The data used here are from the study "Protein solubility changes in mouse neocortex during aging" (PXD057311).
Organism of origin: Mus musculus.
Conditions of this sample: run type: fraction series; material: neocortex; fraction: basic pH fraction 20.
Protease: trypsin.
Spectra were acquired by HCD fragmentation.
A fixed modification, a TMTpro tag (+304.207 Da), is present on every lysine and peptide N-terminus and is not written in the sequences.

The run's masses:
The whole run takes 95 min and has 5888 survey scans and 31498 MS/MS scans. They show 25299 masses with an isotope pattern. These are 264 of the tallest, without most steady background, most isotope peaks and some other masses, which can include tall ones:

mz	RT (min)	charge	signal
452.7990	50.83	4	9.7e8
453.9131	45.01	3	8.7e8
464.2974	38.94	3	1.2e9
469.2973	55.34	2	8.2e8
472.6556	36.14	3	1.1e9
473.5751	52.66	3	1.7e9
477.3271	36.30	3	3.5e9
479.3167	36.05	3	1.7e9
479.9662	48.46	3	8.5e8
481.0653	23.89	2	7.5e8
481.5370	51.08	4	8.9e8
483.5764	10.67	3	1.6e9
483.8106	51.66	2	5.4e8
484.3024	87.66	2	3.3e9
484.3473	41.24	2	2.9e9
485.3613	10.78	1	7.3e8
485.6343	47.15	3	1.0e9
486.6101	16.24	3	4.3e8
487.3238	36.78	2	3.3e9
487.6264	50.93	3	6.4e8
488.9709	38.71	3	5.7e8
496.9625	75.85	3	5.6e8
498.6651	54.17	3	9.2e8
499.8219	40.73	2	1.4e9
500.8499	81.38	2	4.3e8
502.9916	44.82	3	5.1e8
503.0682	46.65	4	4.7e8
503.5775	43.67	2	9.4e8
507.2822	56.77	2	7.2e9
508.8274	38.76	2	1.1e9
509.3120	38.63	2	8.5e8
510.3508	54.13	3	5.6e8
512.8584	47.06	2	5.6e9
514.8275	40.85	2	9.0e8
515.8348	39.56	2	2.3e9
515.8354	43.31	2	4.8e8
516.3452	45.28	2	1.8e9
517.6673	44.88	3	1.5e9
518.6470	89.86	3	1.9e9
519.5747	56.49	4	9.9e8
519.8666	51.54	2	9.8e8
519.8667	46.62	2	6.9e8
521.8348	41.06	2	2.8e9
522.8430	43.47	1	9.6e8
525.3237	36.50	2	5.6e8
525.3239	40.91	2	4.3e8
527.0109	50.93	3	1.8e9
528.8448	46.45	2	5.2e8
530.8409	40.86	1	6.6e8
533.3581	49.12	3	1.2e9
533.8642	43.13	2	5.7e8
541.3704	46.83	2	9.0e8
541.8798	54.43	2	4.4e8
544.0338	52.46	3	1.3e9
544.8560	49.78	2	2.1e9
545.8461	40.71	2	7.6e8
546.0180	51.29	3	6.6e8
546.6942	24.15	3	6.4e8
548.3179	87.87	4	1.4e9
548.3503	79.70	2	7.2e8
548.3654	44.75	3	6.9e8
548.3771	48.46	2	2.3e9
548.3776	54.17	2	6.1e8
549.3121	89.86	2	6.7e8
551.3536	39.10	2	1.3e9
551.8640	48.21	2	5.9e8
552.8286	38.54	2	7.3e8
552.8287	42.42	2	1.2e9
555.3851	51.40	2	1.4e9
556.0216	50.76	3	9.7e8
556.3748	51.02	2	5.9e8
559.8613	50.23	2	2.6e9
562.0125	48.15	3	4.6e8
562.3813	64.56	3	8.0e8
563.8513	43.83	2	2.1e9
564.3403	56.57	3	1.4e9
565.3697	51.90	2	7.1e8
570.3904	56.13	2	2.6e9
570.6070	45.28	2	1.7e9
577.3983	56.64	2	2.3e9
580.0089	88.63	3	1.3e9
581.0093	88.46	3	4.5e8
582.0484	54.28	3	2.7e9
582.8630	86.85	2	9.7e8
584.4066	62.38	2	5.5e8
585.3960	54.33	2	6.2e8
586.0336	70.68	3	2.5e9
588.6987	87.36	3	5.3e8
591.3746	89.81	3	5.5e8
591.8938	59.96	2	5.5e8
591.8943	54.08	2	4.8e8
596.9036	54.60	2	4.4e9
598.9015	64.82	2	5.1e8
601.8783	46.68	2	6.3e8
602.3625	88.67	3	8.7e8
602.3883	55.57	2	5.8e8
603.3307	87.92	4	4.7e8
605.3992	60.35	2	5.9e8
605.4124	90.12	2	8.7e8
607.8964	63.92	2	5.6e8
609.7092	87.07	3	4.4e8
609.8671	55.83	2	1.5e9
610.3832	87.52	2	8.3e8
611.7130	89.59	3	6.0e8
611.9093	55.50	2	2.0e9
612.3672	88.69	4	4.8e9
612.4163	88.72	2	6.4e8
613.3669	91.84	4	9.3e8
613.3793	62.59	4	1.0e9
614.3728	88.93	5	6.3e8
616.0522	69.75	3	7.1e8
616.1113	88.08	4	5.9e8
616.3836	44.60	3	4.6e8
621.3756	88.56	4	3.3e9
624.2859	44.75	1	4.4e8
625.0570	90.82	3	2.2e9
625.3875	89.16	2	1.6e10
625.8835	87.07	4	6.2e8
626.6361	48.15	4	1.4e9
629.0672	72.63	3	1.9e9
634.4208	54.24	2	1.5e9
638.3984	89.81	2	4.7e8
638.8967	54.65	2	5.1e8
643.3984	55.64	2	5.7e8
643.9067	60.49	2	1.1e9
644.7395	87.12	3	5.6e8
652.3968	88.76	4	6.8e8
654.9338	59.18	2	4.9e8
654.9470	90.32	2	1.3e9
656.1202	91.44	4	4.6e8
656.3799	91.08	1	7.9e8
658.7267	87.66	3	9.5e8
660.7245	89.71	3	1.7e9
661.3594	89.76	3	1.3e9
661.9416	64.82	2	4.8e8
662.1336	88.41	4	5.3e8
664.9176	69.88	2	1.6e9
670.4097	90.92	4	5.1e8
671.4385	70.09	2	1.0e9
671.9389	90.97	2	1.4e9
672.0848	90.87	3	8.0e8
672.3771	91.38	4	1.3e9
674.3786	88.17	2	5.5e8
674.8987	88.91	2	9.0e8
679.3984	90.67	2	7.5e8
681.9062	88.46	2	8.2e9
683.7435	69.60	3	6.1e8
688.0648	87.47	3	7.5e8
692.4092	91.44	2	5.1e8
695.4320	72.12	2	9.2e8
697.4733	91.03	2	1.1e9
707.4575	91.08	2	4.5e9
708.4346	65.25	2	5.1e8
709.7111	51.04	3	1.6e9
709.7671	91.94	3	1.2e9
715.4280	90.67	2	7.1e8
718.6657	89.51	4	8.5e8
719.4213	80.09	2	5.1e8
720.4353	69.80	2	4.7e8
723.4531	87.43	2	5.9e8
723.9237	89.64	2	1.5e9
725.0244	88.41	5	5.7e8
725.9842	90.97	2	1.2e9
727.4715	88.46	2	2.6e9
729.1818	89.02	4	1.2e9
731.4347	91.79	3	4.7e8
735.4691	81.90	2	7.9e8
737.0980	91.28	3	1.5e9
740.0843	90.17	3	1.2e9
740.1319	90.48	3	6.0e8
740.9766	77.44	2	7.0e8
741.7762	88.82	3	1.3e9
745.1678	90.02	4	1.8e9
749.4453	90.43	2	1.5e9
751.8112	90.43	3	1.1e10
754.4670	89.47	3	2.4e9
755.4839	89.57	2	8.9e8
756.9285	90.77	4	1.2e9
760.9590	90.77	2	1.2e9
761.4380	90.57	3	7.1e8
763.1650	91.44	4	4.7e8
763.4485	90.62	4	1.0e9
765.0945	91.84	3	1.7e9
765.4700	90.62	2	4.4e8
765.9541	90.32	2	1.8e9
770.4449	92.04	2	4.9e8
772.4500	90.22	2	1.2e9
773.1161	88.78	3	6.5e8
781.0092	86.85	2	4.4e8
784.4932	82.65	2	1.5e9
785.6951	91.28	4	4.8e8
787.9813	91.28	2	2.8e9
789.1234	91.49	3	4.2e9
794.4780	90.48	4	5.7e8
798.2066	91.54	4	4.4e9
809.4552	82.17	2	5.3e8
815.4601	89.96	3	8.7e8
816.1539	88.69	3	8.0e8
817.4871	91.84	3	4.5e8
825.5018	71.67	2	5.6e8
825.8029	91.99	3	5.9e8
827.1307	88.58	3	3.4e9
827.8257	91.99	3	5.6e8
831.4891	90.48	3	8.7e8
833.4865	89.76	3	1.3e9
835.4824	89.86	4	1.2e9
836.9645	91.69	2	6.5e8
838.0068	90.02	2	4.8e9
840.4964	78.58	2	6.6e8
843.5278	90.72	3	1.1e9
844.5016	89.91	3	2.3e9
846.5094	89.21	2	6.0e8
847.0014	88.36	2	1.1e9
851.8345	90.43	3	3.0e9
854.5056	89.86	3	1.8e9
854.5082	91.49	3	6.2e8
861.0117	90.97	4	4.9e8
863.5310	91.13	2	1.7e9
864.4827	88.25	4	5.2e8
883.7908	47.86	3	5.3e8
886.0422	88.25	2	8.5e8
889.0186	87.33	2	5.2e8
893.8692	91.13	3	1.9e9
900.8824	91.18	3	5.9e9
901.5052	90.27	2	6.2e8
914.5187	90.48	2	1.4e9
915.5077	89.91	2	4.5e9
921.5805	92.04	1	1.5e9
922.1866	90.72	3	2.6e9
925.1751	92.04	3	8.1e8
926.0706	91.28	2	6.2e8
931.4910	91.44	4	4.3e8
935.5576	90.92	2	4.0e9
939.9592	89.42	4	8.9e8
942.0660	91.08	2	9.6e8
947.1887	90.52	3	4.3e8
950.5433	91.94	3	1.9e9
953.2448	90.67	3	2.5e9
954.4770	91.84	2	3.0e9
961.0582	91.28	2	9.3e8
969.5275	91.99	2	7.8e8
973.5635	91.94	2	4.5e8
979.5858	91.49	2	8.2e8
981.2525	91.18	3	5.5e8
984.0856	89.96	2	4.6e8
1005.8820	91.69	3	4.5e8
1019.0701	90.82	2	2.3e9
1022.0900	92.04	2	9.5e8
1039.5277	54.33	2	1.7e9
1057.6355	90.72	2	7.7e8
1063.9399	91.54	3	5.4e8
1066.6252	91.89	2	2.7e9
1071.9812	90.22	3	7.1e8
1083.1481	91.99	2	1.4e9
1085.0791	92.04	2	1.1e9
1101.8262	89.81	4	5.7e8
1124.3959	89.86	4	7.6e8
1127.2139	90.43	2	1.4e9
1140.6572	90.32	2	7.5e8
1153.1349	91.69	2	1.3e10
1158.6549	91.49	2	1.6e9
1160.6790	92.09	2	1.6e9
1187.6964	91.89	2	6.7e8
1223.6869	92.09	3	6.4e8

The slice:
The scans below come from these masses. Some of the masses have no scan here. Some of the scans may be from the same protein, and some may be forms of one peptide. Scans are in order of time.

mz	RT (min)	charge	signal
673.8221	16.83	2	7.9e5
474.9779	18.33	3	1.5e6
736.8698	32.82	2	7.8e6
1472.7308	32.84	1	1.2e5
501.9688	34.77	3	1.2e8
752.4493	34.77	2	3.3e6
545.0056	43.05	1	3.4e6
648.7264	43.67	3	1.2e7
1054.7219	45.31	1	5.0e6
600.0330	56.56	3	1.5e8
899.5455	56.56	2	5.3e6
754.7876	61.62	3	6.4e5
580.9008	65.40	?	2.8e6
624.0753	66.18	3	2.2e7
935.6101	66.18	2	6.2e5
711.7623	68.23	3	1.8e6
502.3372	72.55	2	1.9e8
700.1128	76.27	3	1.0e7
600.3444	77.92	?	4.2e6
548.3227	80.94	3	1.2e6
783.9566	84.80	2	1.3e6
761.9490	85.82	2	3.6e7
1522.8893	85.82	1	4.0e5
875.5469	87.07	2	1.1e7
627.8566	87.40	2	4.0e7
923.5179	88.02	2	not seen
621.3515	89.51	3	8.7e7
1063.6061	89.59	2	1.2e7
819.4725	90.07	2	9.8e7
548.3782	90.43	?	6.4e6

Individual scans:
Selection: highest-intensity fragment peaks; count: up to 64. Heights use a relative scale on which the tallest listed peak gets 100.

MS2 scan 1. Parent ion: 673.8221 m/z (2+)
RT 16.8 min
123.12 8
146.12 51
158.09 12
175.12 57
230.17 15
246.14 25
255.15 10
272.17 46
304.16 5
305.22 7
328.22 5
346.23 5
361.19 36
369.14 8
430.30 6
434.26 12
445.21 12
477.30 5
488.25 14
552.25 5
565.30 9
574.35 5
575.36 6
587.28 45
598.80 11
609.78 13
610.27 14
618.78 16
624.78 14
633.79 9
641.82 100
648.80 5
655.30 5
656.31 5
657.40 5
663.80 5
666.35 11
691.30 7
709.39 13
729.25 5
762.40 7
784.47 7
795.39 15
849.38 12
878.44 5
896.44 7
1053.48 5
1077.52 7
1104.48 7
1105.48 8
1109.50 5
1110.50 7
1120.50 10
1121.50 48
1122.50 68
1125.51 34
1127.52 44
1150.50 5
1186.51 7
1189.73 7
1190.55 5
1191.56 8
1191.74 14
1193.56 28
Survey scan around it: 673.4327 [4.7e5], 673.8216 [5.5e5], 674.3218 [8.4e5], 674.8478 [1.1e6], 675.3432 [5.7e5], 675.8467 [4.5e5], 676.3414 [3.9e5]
Assignment: EMTETM[Oxidation]ER
Conf.: probable, 90%
Also possible: nothing close
Source protein: Unconventional myosin-Va (Myo5a, Q99104)
Matched peaks: 158.09: y1-NH3; 175.12: y1; 304.16: y2; 305.22: cleaved tag; 434.26: b1; 488.25: y4-CH4SO; 552.25: y4; 565.30: b2; 641.82: precursor-CH4SO++; 666.35: b3; 795.39: b4; 849.38: y7-CH4SO; 878.44: b5-H2O; 896.44: b5

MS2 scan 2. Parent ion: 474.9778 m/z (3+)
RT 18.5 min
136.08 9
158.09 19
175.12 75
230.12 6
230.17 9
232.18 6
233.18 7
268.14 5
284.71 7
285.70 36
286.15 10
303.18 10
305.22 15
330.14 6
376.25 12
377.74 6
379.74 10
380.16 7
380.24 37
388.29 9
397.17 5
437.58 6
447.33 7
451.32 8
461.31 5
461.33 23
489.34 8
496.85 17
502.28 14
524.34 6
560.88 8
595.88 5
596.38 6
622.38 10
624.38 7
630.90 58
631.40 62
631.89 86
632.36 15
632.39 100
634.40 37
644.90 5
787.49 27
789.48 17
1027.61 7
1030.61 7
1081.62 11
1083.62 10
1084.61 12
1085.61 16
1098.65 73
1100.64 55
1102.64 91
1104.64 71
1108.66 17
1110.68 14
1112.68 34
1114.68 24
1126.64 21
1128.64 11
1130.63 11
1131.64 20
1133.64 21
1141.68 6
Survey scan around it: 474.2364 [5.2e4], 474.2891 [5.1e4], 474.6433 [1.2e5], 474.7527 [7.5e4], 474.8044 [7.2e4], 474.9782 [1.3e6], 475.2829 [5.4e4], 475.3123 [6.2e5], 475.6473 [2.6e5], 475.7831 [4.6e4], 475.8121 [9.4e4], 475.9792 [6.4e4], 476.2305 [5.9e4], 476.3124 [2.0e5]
Assignment: ALKAQQR
Conf.: probable, 90%
Also possible: nothing close
Source protein: Alpha-internexin (Ina, P46660)
Matched peaks: 158.09: y1-NH3; 175.12: y1; 286.15: y2-NH3; 303.18: y2; 305.22: cleaved tag; 376.25: b1; 461.33: b3++; 489.34: b2; 496.85: b4++; 502.28: y4; 524.34: y6++; 560.88: b5++

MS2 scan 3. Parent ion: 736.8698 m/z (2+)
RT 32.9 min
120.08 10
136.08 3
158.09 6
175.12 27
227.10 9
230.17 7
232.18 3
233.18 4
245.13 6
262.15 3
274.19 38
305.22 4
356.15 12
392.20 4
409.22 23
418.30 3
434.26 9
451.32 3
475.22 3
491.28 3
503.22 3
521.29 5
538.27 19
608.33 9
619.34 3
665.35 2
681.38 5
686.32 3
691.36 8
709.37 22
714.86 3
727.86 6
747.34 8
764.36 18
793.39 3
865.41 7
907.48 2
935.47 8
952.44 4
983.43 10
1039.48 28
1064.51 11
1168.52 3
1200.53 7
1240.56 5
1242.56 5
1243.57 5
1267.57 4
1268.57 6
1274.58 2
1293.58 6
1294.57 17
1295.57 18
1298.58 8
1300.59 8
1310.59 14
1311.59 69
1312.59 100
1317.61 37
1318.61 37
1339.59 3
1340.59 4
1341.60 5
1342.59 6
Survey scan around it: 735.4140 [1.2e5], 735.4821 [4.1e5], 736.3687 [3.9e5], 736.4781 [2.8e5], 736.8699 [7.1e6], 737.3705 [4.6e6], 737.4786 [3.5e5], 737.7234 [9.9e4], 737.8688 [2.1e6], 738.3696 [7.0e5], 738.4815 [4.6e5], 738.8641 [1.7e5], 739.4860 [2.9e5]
Assignment: ESSTPEEFSR
Conf.: secure, 99%
Also possible: nothing close
Source protein: Citron Rho-interacting kinase (Cit, P49025)
Matched peaks: 120.08: Imm-F; 158.09: y1-NH3; 175.12: y1; 245.13: y2-NH3; 262.15: y2; 305.22: cleaved tag; 356.15: internal-PEE; 392.20: y3-NH3; 409.22: y3; 434.26: b1; 503.22: internal-PEEF; 521.29: b2; 538.27: y4; 608.33: b3; 681.38: a4; 691.36: b4-H2O; 709.37: b4; 727.86: precursor-H2O++; 747.34: y6-NH3; 764.36: y6; 865.41: y7; 907.48: a6; 935.47: b6; 952.44: y8; 1039.48: y9; 1064.51: b7

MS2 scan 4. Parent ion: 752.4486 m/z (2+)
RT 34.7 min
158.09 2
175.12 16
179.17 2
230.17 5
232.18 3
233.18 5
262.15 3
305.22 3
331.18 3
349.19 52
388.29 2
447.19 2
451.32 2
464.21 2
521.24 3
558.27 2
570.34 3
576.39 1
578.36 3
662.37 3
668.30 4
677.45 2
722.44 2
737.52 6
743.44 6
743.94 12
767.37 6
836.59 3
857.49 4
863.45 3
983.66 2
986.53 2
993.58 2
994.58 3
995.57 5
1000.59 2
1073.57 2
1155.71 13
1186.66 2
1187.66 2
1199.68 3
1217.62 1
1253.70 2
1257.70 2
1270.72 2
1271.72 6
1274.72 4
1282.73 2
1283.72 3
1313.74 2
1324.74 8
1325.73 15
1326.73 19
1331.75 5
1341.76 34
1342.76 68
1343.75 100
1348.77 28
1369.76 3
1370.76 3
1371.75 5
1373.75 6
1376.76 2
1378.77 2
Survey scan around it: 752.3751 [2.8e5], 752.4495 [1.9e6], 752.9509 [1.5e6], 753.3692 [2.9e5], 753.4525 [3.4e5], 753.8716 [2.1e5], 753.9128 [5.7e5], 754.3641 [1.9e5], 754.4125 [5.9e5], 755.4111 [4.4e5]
Assignment: KVFGDSSR
Conf.: secure, 99%
Also possible: nothing close
Source protein: Alpha-internexin (Ina, P46660)
Matched peaks: 158.09: y1-NH3; 175.12: y1; 262.15: y2; 305.22: cleaved tag; 331.18: y3-H2O; 349.19: y3; 447.19: y4-NH3; 464.21: y4; 521.24: y5; 578.36: b5++; 668.30: y6; 737.52: b1; 743.44: precursor-H2O++; 743.94: precursor-NH3++; 767.37: y7; 836.59: b2; 983.66: b3; 1155.71: b5

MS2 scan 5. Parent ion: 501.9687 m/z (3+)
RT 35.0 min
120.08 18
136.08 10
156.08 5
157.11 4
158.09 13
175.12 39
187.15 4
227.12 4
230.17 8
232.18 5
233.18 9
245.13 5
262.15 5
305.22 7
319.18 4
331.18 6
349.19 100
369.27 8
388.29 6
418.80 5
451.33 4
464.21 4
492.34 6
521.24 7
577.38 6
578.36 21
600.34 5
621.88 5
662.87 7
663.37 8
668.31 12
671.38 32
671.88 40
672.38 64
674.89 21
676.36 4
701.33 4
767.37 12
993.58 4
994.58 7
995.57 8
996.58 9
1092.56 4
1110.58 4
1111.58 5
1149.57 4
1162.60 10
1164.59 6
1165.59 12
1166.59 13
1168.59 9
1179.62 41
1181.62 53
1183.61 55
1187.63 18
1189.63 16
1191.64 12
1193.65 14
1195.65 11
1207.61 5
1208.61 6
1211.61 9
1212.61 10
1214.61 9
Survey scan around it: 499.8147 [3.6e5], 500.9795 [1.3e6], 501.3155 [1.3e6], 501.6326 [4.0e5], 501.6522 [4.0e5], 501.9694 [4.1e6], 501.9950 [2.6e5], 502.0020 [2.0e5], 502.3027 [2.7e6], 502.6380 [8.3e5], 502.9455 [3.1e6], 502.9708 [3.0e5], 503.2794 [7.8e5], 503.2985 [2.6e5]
The same neutral mass as scan 4, at another charge and at about the same time. The peaks in common include scan 4's b5++, y1, y2, y3, y4, y5, y6 and y7.
Assignment: KVFGDSSR
Conf.: secure, 99%
Also possible: nothing close
Source protein: Alpha-internexin (Ina, P46660)
Matched peaks: 120.08: Imm-F; 157.11: y1-H2O; 158.09: y1-NH3; 175.12: y1; 245.13: y2-NH3; 262.15: y2; 305.22: cleaved tag; 331.18: y3-H2O; 349.19: y3; 369.27: b1++; 418.80: b2++; 464.21: y4; 492.34: b3++; 521.24: y5; 578.36: b5++; 621.88: b6++; 668.31: y6; 767.37: y7

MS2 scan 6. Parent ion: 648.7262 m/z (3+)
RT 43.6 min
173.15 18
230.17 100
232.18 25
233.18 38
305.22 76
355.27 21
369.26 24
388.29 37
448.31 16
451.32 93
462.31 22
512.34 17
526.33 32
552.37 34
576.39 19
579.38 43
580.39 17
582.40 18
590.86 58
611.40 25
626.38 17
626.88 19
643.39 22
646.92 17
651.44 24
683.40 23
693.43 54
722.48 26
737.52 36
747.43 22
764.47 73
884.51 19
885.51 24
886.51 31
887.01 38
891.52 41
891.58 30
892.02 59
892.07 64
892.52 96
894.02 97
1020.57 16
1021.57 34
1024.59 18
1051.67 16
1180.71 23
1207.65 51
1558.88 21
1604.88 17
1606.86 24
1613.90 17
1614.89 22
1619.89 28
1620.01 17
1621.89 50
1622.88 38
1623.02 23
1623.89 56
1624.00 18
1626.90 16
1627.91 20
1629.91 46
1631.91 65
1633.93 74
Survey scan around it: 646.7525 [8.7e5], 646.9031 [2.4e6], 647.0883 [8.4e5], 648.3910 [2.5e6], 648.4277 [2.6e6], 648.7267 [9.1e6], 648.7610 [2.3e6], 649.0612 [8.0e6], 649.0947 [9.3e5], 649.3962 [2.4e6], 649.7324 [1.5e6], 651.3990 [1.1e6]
Assignment: KWQEANQK
Conf.: secure, 99%
Also possible: nothing close
Source protein: Mitotic spindle assembly checkpoint protein MAD1 (Mad1l1, Q9WTX8)
Matched peaks: 305.22: cleaved tag; 369.26: b1++; 451.32: y1; 462.31: b2++; 526.33: b3++; 579.38: y2; 590.86: b4++; 626.38: b5++; 626.88: b5++ isotope; 683.40: b6++; 693.43: y3; 737.52: b1; 747.43: b7++; 764.47: y4; 1021.57: y6; 1051.67: b3; 1180.71: b4; 1207.65: y7

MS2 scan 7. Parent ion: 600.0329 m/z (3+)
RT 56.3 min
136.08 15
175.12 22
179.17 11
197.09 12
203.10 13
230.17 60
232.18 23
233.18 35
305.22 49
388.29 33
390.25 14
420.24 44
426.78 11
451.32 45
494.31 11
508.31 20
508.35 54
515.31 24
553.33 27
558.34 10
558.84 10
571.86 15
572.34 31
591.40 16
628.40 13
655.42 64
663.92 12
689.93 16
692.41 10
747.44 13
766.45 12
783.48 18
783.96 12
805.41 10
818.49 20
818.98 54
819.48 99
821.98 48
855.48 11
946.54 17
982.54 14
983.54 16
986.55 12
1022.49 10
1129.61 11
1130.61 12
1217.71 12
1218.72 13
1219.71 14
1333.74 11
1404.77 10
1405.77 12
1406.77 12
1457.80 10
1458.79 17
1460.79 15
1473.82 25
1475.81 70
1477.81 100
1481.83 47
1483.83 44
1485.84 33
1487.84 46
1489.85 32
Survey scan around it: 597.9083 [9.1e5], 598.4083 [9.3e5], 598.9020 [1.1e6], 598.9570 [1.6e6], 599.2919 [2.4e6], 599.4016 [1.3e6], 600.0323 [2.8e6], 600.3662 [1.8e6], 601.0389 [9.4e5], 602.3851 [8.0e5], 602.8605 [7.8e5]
Assignment: DKYQFGK
Conf.: secure, 99%
Also possible: nothing close
Source protein: Unconventional myosin-Va (Myo5a, Q99104)
Matched peaks: 136.08: Imm-Y; 305.22: cleaved tag; 420.24: b1; 426.78: b2++; 451.32: y1; 508.31: b3++; 508.35: y2; 572.34: b4++; 655.42: y3; 689.93: y6++; 766.45: y4-NH3; 783.48: y4; 946.54: y5

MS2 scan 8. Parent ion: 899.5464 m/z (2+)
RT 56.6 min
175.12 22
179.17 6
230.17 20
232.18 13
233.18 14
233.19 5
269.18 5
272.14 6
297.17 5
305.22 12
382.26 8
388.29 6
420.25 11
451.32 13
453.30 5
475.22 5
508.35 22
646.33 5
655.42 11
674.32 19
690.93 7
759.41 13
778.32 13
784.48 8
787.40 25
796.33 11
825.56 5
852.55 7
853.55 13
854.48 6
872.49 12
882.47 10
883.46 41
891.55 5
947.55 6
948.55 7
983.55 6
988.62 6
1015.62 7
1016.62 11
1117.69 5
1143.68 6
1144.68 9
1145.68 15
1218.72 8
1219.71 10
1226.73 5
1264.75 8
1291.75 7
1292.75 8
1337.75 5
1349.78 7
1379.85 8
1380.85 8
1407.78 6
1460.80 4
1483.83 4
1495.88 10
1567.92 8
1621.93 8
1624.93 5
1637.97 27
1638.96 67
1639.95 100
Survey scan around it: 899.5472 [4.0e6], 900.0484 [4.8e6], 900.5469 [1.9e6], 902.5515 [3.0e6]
Same neutral mass as scan 7, at another charge and at about the same time. The peaks in common include that scan's b1, y1, y2 and y3.
Assignment: DKYQFGK
Conf.: probable, 90%
Also possible: nothing close
Source protein: Unconventional myosin-Va (Myo5a, Q99104)
Matched peaks: 305.22: cleaved tag; 420.25: b1; 451.32: y1; 508.35: y2; 655.42: y3; 852.55: b2; 1015.62: b3; 1143.68: b4

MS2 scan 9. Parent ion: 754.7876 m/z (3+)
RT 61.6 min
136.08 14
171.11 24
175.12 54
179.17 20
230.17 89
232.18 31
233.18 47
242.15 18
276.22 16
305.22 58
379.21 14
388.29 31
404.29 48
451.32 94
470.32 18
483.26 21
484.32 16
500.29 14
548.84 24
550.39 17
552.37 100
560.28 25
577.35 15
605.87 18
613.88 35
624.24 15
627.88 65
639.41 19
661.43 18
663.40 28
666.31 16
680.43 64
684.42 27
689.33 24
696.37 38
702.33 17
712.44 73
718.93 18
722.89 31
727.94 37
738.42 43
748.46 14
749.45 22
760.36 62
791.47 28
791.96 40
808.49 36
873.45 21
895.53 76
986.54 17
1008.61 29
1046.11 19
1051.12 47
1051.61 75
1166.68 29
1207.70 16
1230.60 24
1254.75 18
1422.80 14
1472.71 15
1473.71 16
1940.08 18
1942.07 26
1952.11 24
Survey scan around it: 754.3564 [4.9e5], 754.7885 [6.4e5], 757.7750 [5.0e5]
Assignment: VKMEGTISQQTK
Conf.: secure, 99%
Also possible: nothing close
Source protein: Citron Rho-interacting kinase (Cit, P49025)
Matched peaks: 305.22: cleaved tag; 404.29: b1; 451.32: y1; 484.32: b3++; 548.84: b4++; 552.37: y2; 577.35: b5++; 627.88: b6++; 663.40: y3-NH3; 680.43: y3; 684.42: b7++; 718.93: b8-H2O++; 727.94: b8++; 791.47: y4-NH3; 791.96: b9++; 808.49: y4; 895.53: y5; 1008.61: y6; 1166.68: y8; 1254.75: b6

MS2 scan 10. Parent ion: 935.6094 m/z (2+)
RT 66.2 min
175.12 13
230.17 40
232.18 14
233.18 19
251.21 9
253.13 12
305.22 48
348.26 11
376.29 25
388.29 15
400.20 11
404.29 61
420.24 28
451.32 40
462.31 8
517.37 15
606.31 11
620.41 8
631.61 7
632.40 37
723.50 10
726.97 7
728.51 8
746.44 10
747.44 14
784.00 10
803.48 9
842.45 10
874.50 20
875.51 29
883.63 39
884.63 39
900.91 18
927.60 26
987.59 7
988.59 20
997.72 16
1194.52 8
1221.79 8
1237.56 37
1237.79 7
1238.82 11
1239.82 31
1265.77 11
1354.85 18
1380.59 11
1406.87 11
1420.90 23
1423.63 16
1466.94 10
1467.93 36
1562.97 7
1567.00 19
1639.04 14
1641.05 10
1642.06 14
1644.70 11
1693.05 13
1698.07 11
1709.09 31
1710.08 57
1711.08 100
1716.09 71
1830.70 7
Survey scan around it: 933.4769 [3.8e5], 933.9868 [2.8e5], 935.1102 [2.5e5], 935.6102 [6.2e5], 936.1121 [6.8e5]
Assignment: VLDNQIKK
Conf.: secure, 99%
Also possible: nothing close
Source protein: Citron Rho-interacting kinase (Cit, P49025)
Matched peaks: 305.22: cleaved tag; 376.29: a1; 404.29: b1; 451.32: y1; 517.37: b2; 632.40: b3; 746.44: b4; 874.50: b5; 883.63: y2; 884.63: y2 isotope; 987.59: b6; 1221.79: y5-NH3; 1238.82: y5; 1466.94: y7

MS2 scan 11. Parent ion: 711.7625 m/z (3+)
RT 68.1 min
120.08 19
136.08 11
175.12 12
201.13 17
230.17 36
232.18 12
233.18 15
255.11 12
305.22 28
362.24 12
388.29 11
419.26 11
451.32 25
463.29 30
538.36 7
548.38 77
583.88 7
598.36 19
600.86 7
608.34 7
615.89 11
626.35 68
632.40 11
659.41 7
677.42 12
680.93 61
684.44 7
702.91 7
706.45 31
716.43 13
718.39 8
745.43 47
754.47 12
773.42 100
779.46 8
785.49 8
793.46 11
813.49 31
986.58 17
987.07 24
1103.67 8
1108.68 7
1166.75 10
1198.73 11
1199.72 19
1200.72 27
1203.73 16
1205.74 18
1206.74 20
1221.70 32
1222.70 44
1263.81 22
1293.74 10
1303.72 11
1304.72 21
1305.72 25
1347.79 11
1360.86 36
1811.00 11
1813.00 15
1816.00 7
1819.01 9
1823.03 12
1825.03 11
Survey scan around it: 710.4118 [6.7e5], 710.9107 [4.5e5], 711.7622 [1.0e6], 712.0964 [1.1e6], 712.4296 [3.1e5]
Assignment: GTYFPPGKEPK
Conf.: secure, 99%
Also possible: nothing close
Source protein: Probable ATP-dependent RNA helicase DDX46 (Ddx46, Q569Z5)
Matched peaks: 120.08: Imm-F; 136.08: Imm-Y; 305.22: cleaved tag; 362.24: b1; 451.32: y1; 463.29: b2; 548.38: y2; 583.88: y5++; 598.36: a3; 608.34: b3-H2O; 626.35: b3; 632.40: y6++; 659.41: y3-H2O; 677.42: y3; 680.93: y7++; 684.44: internal-PPGK; 716.43: internal-PGKE; 745.43: a4; 754.47: y8++; 773.42: b4; 793.46: b9++; 813.49: internal-PPGKE; 1166.75: y5; 1263.81: y6; 1360.86: y7

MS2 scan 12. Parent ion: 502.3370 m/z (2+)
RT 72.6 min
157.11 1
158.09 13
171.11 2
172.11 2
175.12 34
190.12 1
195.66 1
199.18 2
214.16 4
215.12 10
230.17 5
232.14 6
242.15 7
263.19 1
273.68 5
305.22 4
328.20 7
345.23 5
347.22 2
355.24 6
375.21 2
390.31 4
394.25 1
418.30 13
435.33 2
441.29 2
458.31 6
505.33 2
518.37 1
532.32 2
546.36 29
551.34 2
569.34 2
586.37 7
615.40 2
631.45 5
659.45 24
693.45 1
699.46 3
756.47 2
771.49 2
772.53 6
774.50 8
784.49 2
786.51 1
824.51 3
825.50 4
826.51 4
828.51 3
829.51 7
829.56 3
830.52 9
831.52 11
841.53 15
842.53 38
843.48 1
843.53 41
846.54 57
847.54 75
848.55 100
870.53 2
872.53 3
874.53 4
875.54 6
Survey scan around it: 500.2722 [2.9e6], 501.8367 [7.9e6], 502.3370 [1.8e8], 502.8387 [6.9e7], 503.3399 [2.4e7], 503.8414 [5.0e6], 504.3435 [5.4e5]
Assignment: LAGLIGR
Conf.: outside chance, 35%
Also possible: LAGLLGR - outside chance, 35%; something unlisted - outside chance, 30%
The sequence fits with Ile and with Leu.
Source protein: Bone morphogenetic protein 7 (Bmp7, P23359) (or a close relative), if the peptide is right
Matched peaks, taking the likeliest candidate: 157.11: y1-H2O; 158.09: y1-NH3; 175.12: y1; 215.12: y2-NH3; 232.14: y2; 242.15: internal-AGL; 305.22: cleaved tag; 328.20: y3-NH3; 345.23: y3; 355.24: internal-AGLI; 390.31: a1; 418.30: b1; 441.29: y4-NH3; 458.31: y4; 518.37: a3; 546.36: b3; 569.34: y6-NH3; 586.37: y6; 631.45: a4; 659.45: b4; 772.53: b5; 829.56: b6

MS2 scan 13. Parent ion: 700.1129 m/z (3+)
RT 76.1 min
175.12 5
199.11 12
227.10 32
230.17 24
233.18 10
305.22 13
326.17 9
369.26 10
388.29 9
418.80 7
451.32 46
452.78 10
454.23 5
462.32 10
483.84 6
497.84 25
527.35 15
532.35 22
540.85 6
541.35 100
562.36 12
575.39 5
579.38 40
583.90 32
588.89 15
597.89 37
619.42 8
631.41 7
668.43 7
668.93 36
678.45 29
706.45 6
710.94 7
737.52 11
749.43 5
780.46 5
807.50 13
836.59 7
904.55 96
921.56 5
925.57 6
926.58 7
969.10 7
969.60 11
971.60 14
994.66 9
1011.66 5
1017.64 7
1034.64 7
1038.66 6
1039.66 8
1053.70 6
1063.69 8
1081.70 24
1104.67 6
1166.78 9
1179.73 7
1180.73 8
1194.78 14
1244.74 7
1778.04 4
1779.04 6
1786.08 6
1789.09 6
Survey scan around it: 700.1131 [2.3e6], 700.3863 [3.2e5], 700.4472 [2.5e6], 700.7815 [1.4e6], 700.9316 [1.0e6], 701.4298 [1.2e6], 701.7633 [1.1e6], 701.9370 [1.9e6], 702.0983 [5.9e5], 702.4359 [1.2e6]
Assignment: KVSASIPEVQK
Conf.: secure, 99%
Also possible: nothing close
Source protein: Inverted formin-2 (Inf2, Q0GNC1)
Matched peaks: 199.11: internal-PE-CO; 227.10: internal-PE; 305.22: cleaved tag; 326.17: internal-PEV; 369.26: b1++; 418.80: b2++; 451.32: y1; 452.78: y5++; 454.23: internal-PEVQ; 462.32: b3++; 497.84: b4++; 532.35: b5-H2O++; 541.35: b5++; 562.36: y2-NH3; 579.38: y2; 588.89: b6-H2O++; 597.89: b6++; 678.45: y3; 710.94: b8++; 737.52: b1; 807.50: y4; 836.59: b2; 904.55: y5; 994.66: b4; 1017.64: y6; 1053.70: a5; 1063.69: b5-H2O; 1081.70: b5; 1104.67: y7; 1166.78: a6; 1194.78: b6; 1244.74: y9-H2O

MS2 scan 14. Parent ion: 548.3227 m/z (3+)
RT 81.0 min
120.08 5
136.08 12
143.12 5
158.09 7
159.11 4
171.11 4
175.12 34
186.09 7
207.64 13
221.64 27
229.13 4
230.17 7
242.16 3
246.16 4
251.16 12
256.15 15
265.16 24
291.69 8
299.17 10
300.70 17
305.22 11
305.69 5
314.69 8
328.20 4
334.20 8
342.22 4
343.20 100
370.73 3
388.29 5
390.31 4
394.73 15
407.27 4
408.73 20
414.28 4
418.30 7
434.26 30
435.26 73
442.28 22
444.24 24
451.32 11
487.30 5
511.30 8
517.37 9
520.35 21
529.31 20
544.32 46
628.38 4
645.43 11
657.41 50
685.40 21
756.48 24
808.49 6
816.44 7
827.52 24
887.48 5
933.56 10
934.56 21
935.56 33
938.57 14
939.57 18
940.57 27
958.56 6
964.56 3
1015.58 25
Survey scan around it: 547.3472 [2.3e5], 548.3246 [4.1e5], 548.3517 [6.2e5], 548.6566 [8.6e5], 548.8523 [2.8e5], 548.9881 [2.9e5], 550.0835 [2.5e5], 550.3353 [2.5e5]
Assignment: HSVGMAVLGQIAR
Conf.: secure, 99%
Also possible: nothing close
Source protein: Probable peptidyl-tRNA hydrolase (Ptrh1, Q8BW00)
Matched peaks: 143.12: internal-AV-CO; 158.09: y1-NH3; 171.11: internal-AV; 175.12: y1; 186.09: internal-GQ; 221.64: b1++; 229.13: y2-NH3; 246.16: y2; 256.15: b2-H2O++; 265.16: b2++; 299.17: internal-LGQ; 305.22: cleaved tag; 305.69: b3-H2O++; 314.69: b3++; 334.20: b4-H2O++; 342.22: y3-NH3; 343.20: b4++; 408.73: b5++; 414.28: a1; 442.28: b1; 444.24: b6++; 487.30: y4; 511.30: b2-H2O; 529.31: b2; 544.32: y5; 628.38: b3; 657.41: y6; 685.40: b4; 756.48: y7; 816.44: b5; 827.52: y8; 887.48: b6; 958.56: y9; 1015.58: y10

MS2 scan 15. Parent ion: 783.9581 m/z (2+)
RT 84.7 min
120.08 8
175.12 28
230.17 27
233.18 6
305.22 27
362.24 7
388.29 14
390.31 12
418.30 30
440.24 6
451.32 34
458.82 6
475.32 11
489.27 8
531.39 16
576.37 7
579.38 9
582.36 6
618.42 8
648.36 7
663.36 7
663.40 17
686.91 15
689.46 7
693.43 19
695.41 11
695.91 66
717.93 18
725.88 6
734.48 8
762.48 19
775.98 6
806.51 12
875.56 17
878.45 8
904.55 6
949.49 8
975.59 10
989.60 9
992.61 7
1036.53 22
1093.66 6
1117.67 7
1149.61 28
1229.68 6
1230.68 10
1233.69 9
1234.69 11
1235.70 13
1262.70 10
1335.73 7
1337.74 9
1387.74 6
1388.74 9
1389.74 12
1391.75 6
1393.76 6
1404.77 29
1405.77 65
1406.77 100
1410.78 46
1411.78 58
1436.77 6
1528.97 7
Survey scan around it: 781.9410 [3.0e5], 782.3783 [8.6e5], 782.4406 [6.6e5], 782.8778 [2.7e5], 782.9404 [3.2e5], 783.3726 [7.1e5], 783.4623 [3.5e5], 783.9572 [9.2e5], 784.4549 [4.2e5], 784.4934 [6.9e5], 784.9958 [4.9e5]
Assignment: LLSASQAFAAQR
Conf.: secure, 99%
Also possible: nothing close
Source protein: 1-acyl-sn-glycerol-3-phosphate acyltransferase epsilon (Agpat5, Q9D1E8)
Matched peaks: 120.08: Imm-F; 175.12: y1; 305.22: cleaved tag; 390.31: a1; 418.30: b1; 531.39: b2; 618.42: b3; 663.36: y6; 689.46: b4; 878.45: y8; 904.55: b6; 949.49: y9; 975.59: b7; 1036.53: y10; 1149.61: y11
Likely co-fragmented peptide: GLTSVINQK, 2+, precursor 784.49. Ions: 451.32: y1; 475.32: b2; 576.37: b3; 579.38: y2; 663.40: b4; 693.43: y3; 762.48: b5; 806.51: y4; 875.56: b6; 989.60: b7; 992.61: y6; 1093.66: y7; 1117.67: b8

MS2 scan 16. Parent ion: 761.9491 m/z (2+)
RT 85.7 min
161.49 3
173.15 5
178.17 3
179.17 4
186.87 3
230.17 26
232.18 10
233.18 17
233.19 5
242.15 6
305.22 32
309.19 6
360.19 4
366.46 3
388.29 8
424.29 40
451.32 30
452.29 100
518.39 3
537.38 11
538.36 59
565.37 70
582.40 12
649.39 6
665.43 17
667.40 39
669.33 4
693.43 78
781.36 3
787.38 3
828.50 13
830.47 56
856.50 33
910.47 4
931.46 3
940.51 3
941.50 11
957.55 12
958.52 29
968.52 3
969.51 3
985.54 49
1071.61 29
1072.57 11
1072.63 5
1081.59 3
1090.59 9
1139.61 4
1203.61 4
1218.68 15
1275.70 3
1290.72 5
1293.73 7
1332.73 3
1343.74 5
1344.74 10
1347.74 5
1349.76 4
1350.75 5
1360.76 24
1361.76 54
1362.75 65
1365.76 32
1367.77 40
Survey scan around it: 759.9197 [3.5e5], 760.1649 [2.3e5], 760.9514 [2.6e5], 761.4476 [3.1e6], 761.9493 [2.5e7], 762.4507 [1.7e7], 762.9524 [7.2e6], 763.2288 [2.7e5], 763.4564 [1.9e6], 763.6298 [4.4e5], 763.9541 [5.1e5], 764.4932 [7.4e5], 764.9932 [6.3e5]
Assignment: FLQYESK
Conf.: secure, 99%
Also possible: nothing close
Source protein: Cyclin-dependent kinase 17 (Cdk17, Q8K0D0)
Matched peaks: 242.15: internal-LQ; 305.22: cleaved tag; 424.29: a1; 451.32: y1; 452.29: b1; 537.38: a2; 538.36: y2; 565.37: b2; 649.39: y3-H2O; 665.43: a3; 667.40: y3; 693.43: b3; 828.50: a4; 830.47: y4; 856.50: b4; 940.51: y5-H2O; 941.50: y5-NH3; 957.55: a5; 958.52: y5; 968.52: b5-NH3; 985.54: b5; 1071.61: y6; 1072.57: b6

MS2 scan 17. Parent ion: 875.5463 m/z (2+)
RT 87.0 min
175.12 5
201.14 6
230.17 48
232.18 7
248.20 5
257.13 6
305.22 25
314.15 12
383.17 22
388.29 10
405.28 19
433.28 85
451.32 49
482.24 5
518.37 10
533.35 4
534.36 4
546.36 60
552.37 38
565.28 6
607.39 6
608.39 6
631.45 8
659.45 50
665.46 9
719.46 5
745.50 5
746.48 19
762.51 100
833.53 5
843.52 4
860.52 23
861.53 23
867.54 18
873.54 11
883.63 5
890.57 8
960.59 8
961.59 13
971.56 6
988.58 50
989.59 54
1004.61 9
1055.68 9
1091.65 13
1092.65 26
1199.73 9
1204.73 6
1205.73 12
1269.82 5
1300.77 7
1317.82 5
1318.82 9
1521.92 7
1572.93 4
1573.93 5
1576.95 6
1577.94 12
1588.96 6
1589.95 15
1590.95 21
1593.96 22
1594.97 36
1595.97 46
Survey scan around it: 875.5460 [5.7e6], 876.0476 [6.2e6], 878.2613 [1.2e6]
Assignment: QLLSNQPLTK
Conf.: secure, 99%
Also possible: nothing close
Source protein: DENN domain-containing protein 5B (Dennd5b, A2RSQ0)
Matched peaks: 305.22: cleaved tag; 405.28: a1; 433.28: b1; 451.32: y1; 518.37: a2; 534.36: y2-H2O; 546.36: b2; 552.37: y2; 631.45: a3; 659.45: b3; 665.46: y3; 746.48: b4; 762.51: y4; 860.52: b5; 861.53: b5 isotope; 873.54: y5-NH3; 890.57: y5; 960.59: a6; 971.56: b6-NH3; 988.58: b6; 989.59: b6 isotope; 1004.61: y6; 1091.65: y7; 1204.73: y8; 1317.82: y9

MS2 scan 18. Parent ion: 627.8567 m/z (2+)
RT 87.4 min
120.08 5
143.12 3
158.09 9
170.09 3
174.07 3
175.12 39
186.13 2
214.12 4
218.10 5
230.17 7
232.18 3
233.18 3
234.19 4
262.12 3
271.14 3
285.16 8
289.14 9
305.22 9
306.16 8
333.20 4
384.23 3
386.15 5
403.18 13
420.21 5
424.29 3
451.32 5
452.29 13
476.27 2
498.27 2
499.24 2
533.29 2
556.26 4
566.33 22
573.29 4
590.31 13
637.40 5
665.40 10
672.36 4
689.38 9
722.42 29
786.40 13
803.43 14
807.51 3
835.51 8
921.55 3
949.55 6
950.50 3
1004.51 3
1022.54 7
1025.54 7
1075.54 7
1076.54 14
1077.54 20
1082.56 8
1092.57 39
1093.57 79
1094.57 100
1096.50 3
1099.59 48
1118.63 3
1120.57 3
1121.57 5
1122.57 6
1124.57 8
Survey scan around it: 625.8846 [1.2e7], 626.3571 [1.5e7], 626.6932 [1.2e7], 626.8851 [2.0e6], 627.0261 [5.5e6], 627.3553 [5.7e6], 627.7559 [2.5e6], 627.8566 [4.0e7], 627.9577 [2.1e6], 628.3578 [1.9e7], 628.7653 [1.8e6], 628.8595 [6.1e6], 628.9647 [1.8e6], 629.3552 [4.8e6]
Assignment: FNVGLNMR
Conf.: secure, 99%
Also possible: nothing close
Source protein: Citron Rho-interacting kinase (Cit, P49025)
Matched peaks: 120.08: Imm-F; 158.09: y1-NH3; 175.12: y1; 271.14: internal-NVG; 285.16: internal-GLN; 289.14: y2-NH3; 305.22: cleaved tag; 306.16: y2; 384.23: internal-NVGL; 403.18: y3-NH3; 420.21: y3; 424.29: a1; 452.29: b1; 533.29: y4; 566.33: b2; 573.29: y5-NH3; 590.31: y5; 637.40: a3; 665.40: b3; 672.36: y6-NH3; 689.38: y6; 722.42: b4; 786.40: y7-NH3; 803.43: y7; 807.51: a5; 835.51: b5; 921.55: a6; 949.55: b6

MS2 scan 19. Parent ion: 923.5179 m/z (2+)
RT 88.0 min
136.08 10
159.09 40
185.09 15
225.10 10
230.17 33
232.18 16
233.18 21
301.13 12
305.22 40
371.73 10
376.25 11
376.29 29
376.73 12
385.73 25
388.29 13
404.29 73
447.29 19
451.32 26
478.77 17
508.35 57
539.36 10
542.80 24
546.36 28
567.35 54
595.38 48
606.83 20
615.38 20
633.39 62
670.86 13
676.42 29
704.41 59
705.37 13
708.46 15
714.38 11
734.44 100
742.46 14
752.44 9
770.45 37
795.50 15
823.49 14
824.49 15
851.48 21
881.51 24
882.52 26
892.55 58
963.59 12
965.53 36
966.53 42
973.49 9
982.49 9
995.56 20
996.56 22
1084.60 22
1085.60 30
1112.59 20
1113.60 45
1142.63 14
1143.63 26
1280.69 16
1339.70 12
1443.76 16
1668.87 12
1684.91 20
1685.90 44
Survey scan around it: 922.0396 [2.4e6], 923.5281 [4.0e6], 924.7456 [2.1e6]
Assignment: VYHFNFPEGK
Conf.: secure, 99%
Also possible: nothing close
Source protein: Semaphorin-7A (Sema7a, Q9QUR8)
Matched peaks: 136.08: Imm-Y; 305.22: cleaved tag; 376.29: a1; 404.29: b1; 451.32: y1; 508.35: y2; 539.36: a2; 567.35: b2; 676.42: a3; 704.41: b3; 734.44: y4; 823.49: a4; 824.49: a4 isotope; 851.48: b4; 881.51: y5; 882.52: y5 isotope; 965.53: b5; 966.53: b5 isotope; 995.56: y6; 996.56: y6 isotope; 1084.60: a6; 1112.59: b6; 1142.63: y7

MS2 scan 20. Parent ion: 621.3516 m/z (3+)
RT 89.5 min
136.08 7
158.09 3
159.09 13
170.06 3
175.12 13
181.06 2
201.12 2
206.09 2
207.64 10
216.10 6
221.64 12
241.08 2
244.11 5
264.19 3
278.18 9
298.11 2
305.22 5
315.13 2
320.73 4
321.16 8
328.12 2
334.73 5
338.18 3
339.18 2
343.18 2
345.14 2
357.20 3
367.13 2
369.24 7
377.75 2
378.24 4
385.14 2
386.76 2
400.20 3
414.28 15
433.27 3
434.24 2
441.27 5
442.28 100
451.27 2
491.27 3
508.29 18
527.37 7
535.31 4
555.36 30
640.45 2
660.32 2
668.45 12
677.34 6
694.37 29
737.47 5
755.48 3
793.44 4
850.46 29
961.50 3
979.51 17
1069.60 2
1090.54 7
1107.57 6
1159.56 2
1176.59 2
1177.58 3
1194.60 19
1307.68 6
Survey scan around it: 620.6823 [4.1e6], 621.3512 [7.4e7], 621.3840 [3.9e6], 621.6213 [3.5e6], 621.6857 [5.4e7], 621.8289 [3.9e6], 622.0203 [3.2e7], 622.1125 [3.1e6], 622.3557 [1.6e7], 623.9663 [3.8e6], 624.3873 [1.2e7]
Assignment: HILSQEGVWGLYR
Conf.: secure, 99%
Also possible: nothing close
Source protein: Mitochondrial adenyl nucleotide antiporter SLC25A23 (Slc25a23, Q6GQS1)
Matched peaks: 136.08: Imm-Y; 158.09: y1-NH3; 159.09: Imm-W; 175.12: y1; 201.12: internal-LS; 216.10: internal-SQ; 221.64: b1++; 244.11: internal-WG; 278.18: b2++; 305.22: cleaved tag; 315.13: internal-QEG; 321.16: y2-NH3; 334.73: b3++; 338.18: y2; 339.18: y5-NH3++; 343.18: internal-GVW; 345.14: internal-SQE; 357.20: internal-WGL; 369.24: b4-H2O++; 378.24: b4++; 400.20: internal-GVWG; 414.28: a1; 433.27: b5-H2O++; 434.24: y3-NH3; 442.28: b1; 451.27: y3; 491.27: y4-NH3; 508.29: y4; 527.37: a2; 535.31: b7++; 555.36: b2; 640.45: a3; 668.45: b3; 677.34: y5-NH3; 694.37: y5; 737.47: b4-H2O; 755.48: b4; 793.44: y6; 850.46: y7; 961.50: y8-H2O; 979.51: y8; 1069.60: b7; 1090.54: y9-NH3; 1107.57: y9; 1176.59: y10-H2O; 1177.58: y10-NH3; 1194.60: y10; 1307.68: y11

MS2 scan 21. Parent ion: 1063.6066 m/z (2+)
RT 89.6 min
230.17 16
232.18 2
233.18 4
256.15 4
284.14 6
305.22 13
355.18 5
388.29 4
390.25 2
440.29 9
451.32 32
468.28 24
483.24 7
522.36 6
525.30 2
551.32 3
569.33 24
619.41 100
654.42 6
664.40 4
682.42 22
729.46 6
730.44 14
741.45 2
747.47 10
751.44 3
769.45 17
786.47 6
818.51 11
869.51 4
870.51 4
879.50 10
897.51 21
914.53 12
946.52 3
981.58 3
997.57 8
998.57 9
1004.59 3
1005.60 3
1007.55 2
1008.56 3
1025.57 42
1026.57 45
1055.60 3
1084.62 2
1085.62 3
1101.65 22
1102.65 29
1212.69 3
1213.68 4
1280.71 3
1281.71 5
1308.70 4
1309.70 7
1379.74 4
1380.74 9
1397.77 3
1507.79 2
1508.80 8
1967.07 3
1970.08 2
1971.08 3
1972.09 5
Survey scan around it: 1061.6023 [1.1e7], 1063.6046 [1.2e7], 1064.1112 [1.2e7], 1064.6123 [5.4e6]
Assignment: YTLSQQPWAQPAK
Conf.: secure, 99%
Also possible: nothing close
Source protein: Conserved oligomeric Golgi complex subunit 3 (Cog3, Q8CI04)
Matched peaks: 256.15: internal-PW-CO; 284.14: internal-PW; 305.22: cleaved tag; 355.18: internal-PWA; 440.29: a1; 451.32: y1; 468.28: b1; 483.24: internal-QPWA; 522.36: y2; 569.33: b2; 619.41: y3; 654.42: a3; 664.40: b3-H2O; 682.42: b3; 729.46: y4-H2O; 730.44: y4-NH3; 741.45: a4; 747.47: y4; 751.44: b4-H2O; 769.45: b4; 818.51: y5; 869.51: a5; 870.51: a5 isotope; 879.50: b5-H2O; 897.51: b5; 997.57: a6; 998.57: a6 isotope; 1004.59: y6; 1005.60: y6 isotope; 1007.55: b6-H2O; 1008.56: b6-H2O isotope; 1025.57: b6; 1026.57: b6 isotope; 1084.62: y7-NH3; 1085.62: y7-NH3 isotope; 1101.65: y7; 1102.65: y7 isotope; 1280.71: a8; 1308.70: b8; 1379.74: b9; 1507.79: b10

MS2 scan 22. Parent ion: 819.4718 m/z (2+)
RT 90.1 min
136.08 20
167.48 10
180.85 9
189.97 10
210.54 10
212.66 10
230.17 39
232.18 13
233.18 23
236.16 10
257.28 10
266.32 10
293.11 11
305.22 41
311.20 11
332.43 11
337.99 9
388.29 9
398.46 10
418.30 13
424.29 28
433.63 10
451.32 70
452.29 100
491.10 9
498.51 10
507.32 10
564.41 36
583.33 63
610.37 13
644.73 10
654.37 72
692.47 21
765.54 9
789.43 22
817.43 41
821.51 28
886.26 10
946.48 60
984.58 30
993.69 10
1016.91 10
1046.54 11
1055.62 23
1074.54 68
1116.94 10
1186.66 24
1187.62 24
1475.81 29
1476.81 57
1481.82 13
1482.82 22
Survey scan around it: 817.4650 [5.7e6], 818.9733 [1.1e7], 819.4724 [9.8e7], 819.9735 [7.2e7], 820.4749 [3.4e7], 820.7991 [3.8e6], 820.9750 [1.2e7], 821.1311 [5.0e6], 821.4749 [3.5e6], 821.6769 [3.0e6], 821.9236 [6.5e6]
Assignment: FMAYEQIK
Conf.: secure, 99%
Also possible: nothing close
Source protein: Mitochondrial adenyl nucleotide antiporter SLC25A23 (Slc25a23, Q6GQS1)
Matched peaks: 136.08: Imm-Y; 293.11: internal-YE; 305.22: cleaved tag; 424.29: a1; 451.32: y1; 452.29: b1; 564.41: y2; 583.33: b2; 654.37: b3; 692.47: y3; 789.43: a4; 817.43: b4; 821.51: y4; 946.48: b5; 984.58: y5; 1046.54: a6; 1055.62: y6; 1074.54: b6; 1186.66: y7; 1187.62: b7

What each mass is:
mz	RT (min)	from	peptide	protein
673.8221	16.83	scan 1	EMTETM[Oxidation]ER	Myo5a
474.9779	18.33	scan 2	ALKAQQR	Ina
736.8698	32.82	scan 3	ESSTPEEFSR	Cit
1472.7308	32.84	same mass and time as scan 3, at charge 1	ESSTPEEFSR	Cit
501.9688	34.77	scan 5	KVFGDSSR	Ina
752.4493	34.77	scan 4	KVFGDSSR	Ina
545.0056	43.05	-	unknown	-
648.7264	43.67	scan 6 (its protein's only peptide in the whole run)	KWQEANQK	Mad1l1 (rests on one peptide)
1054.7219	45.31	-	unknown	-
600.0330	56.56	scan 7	DKYQFGK	Myo5a
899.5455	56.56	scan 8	DKYQFGK	Myo5a
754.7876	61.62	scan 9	VKMEGTISQQTK	Cit
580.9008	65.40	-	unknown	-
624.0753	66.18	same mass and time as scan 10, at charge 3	VLDNQIKK	Cit
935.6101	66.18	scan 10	VLDNQIKK	Cit
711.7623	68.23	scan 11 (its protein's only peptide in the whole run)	GTYFPPGKEPK	Ddx46 (rests on one peptide)
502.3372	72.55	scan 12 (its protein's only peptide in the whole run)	LAGLIGR (only a guess)	Bmp7 (or a close relative), if the peptide is right (rests on one peptide)
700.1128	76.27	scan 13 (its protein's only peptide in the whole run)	KVSASIPEVQK	Inf2 (rests on one peptide)
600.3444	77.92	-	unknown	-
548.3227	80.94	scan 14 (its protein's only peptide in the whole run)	HSVGMAVLGQIAR	Ptrh1 (rests on one peptide)
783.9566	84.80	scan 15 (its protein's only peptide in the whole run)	LLSASQAFAAQR	Agpat5 (rests on one peptide)
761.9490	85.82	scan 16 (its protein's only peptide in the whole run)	FLQYESK	Cdk17 (rests on one peptide)
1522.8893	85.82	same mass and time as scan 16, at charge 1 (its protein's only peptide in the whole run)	FLQYESK	Cdk17 (rests on one peptide)
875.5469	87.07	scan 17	QLLSNQPLTK	Dennd5b
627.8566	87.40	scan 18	FNVGLNMR	Cit
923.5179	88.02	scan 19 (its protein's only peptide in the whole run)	VYHFNFPEGK	Sema7a (rests on one peptide)
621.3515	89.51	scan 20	HILSQEGVWGLYR	Slc25a23
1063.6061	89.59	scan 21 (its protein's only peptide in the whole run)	YTLSQQPWAQPAK	Cog3 (rests on one peptide)
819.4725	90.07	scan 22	FMAYEQIK	Slc25a23
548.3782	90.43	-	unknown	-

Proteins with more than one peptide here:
- Scans 1, 7 and 8: 2 peptides of Unconventional myosin-Va (Myo5a, Q99104). These scans cover residues 739-745 and 1051-1058 of its 1853 residues.
- Scans 2, 4 and 5: 2 peptides of Alpha-internexin (Ina, P46660). These scans cover residues 17-24 and 195-201 of its 501 residues.
- Scans 3, 9, 10 and 18: 4 peptides of Citron Rho-interacting kinase (Cit, P49025). These scans cover residues 768-775, 1251-1262, 1368-1377 and 1391-1398 of its 2055 residues.
- Scans 20 and 22: 2 peptides of Mitochondrial adenyl nucleotide antiporter SLC25A23 (Slc25a23, Q6GQS1). These scans cover residues 259-266 and 423-435 of its 467 residues.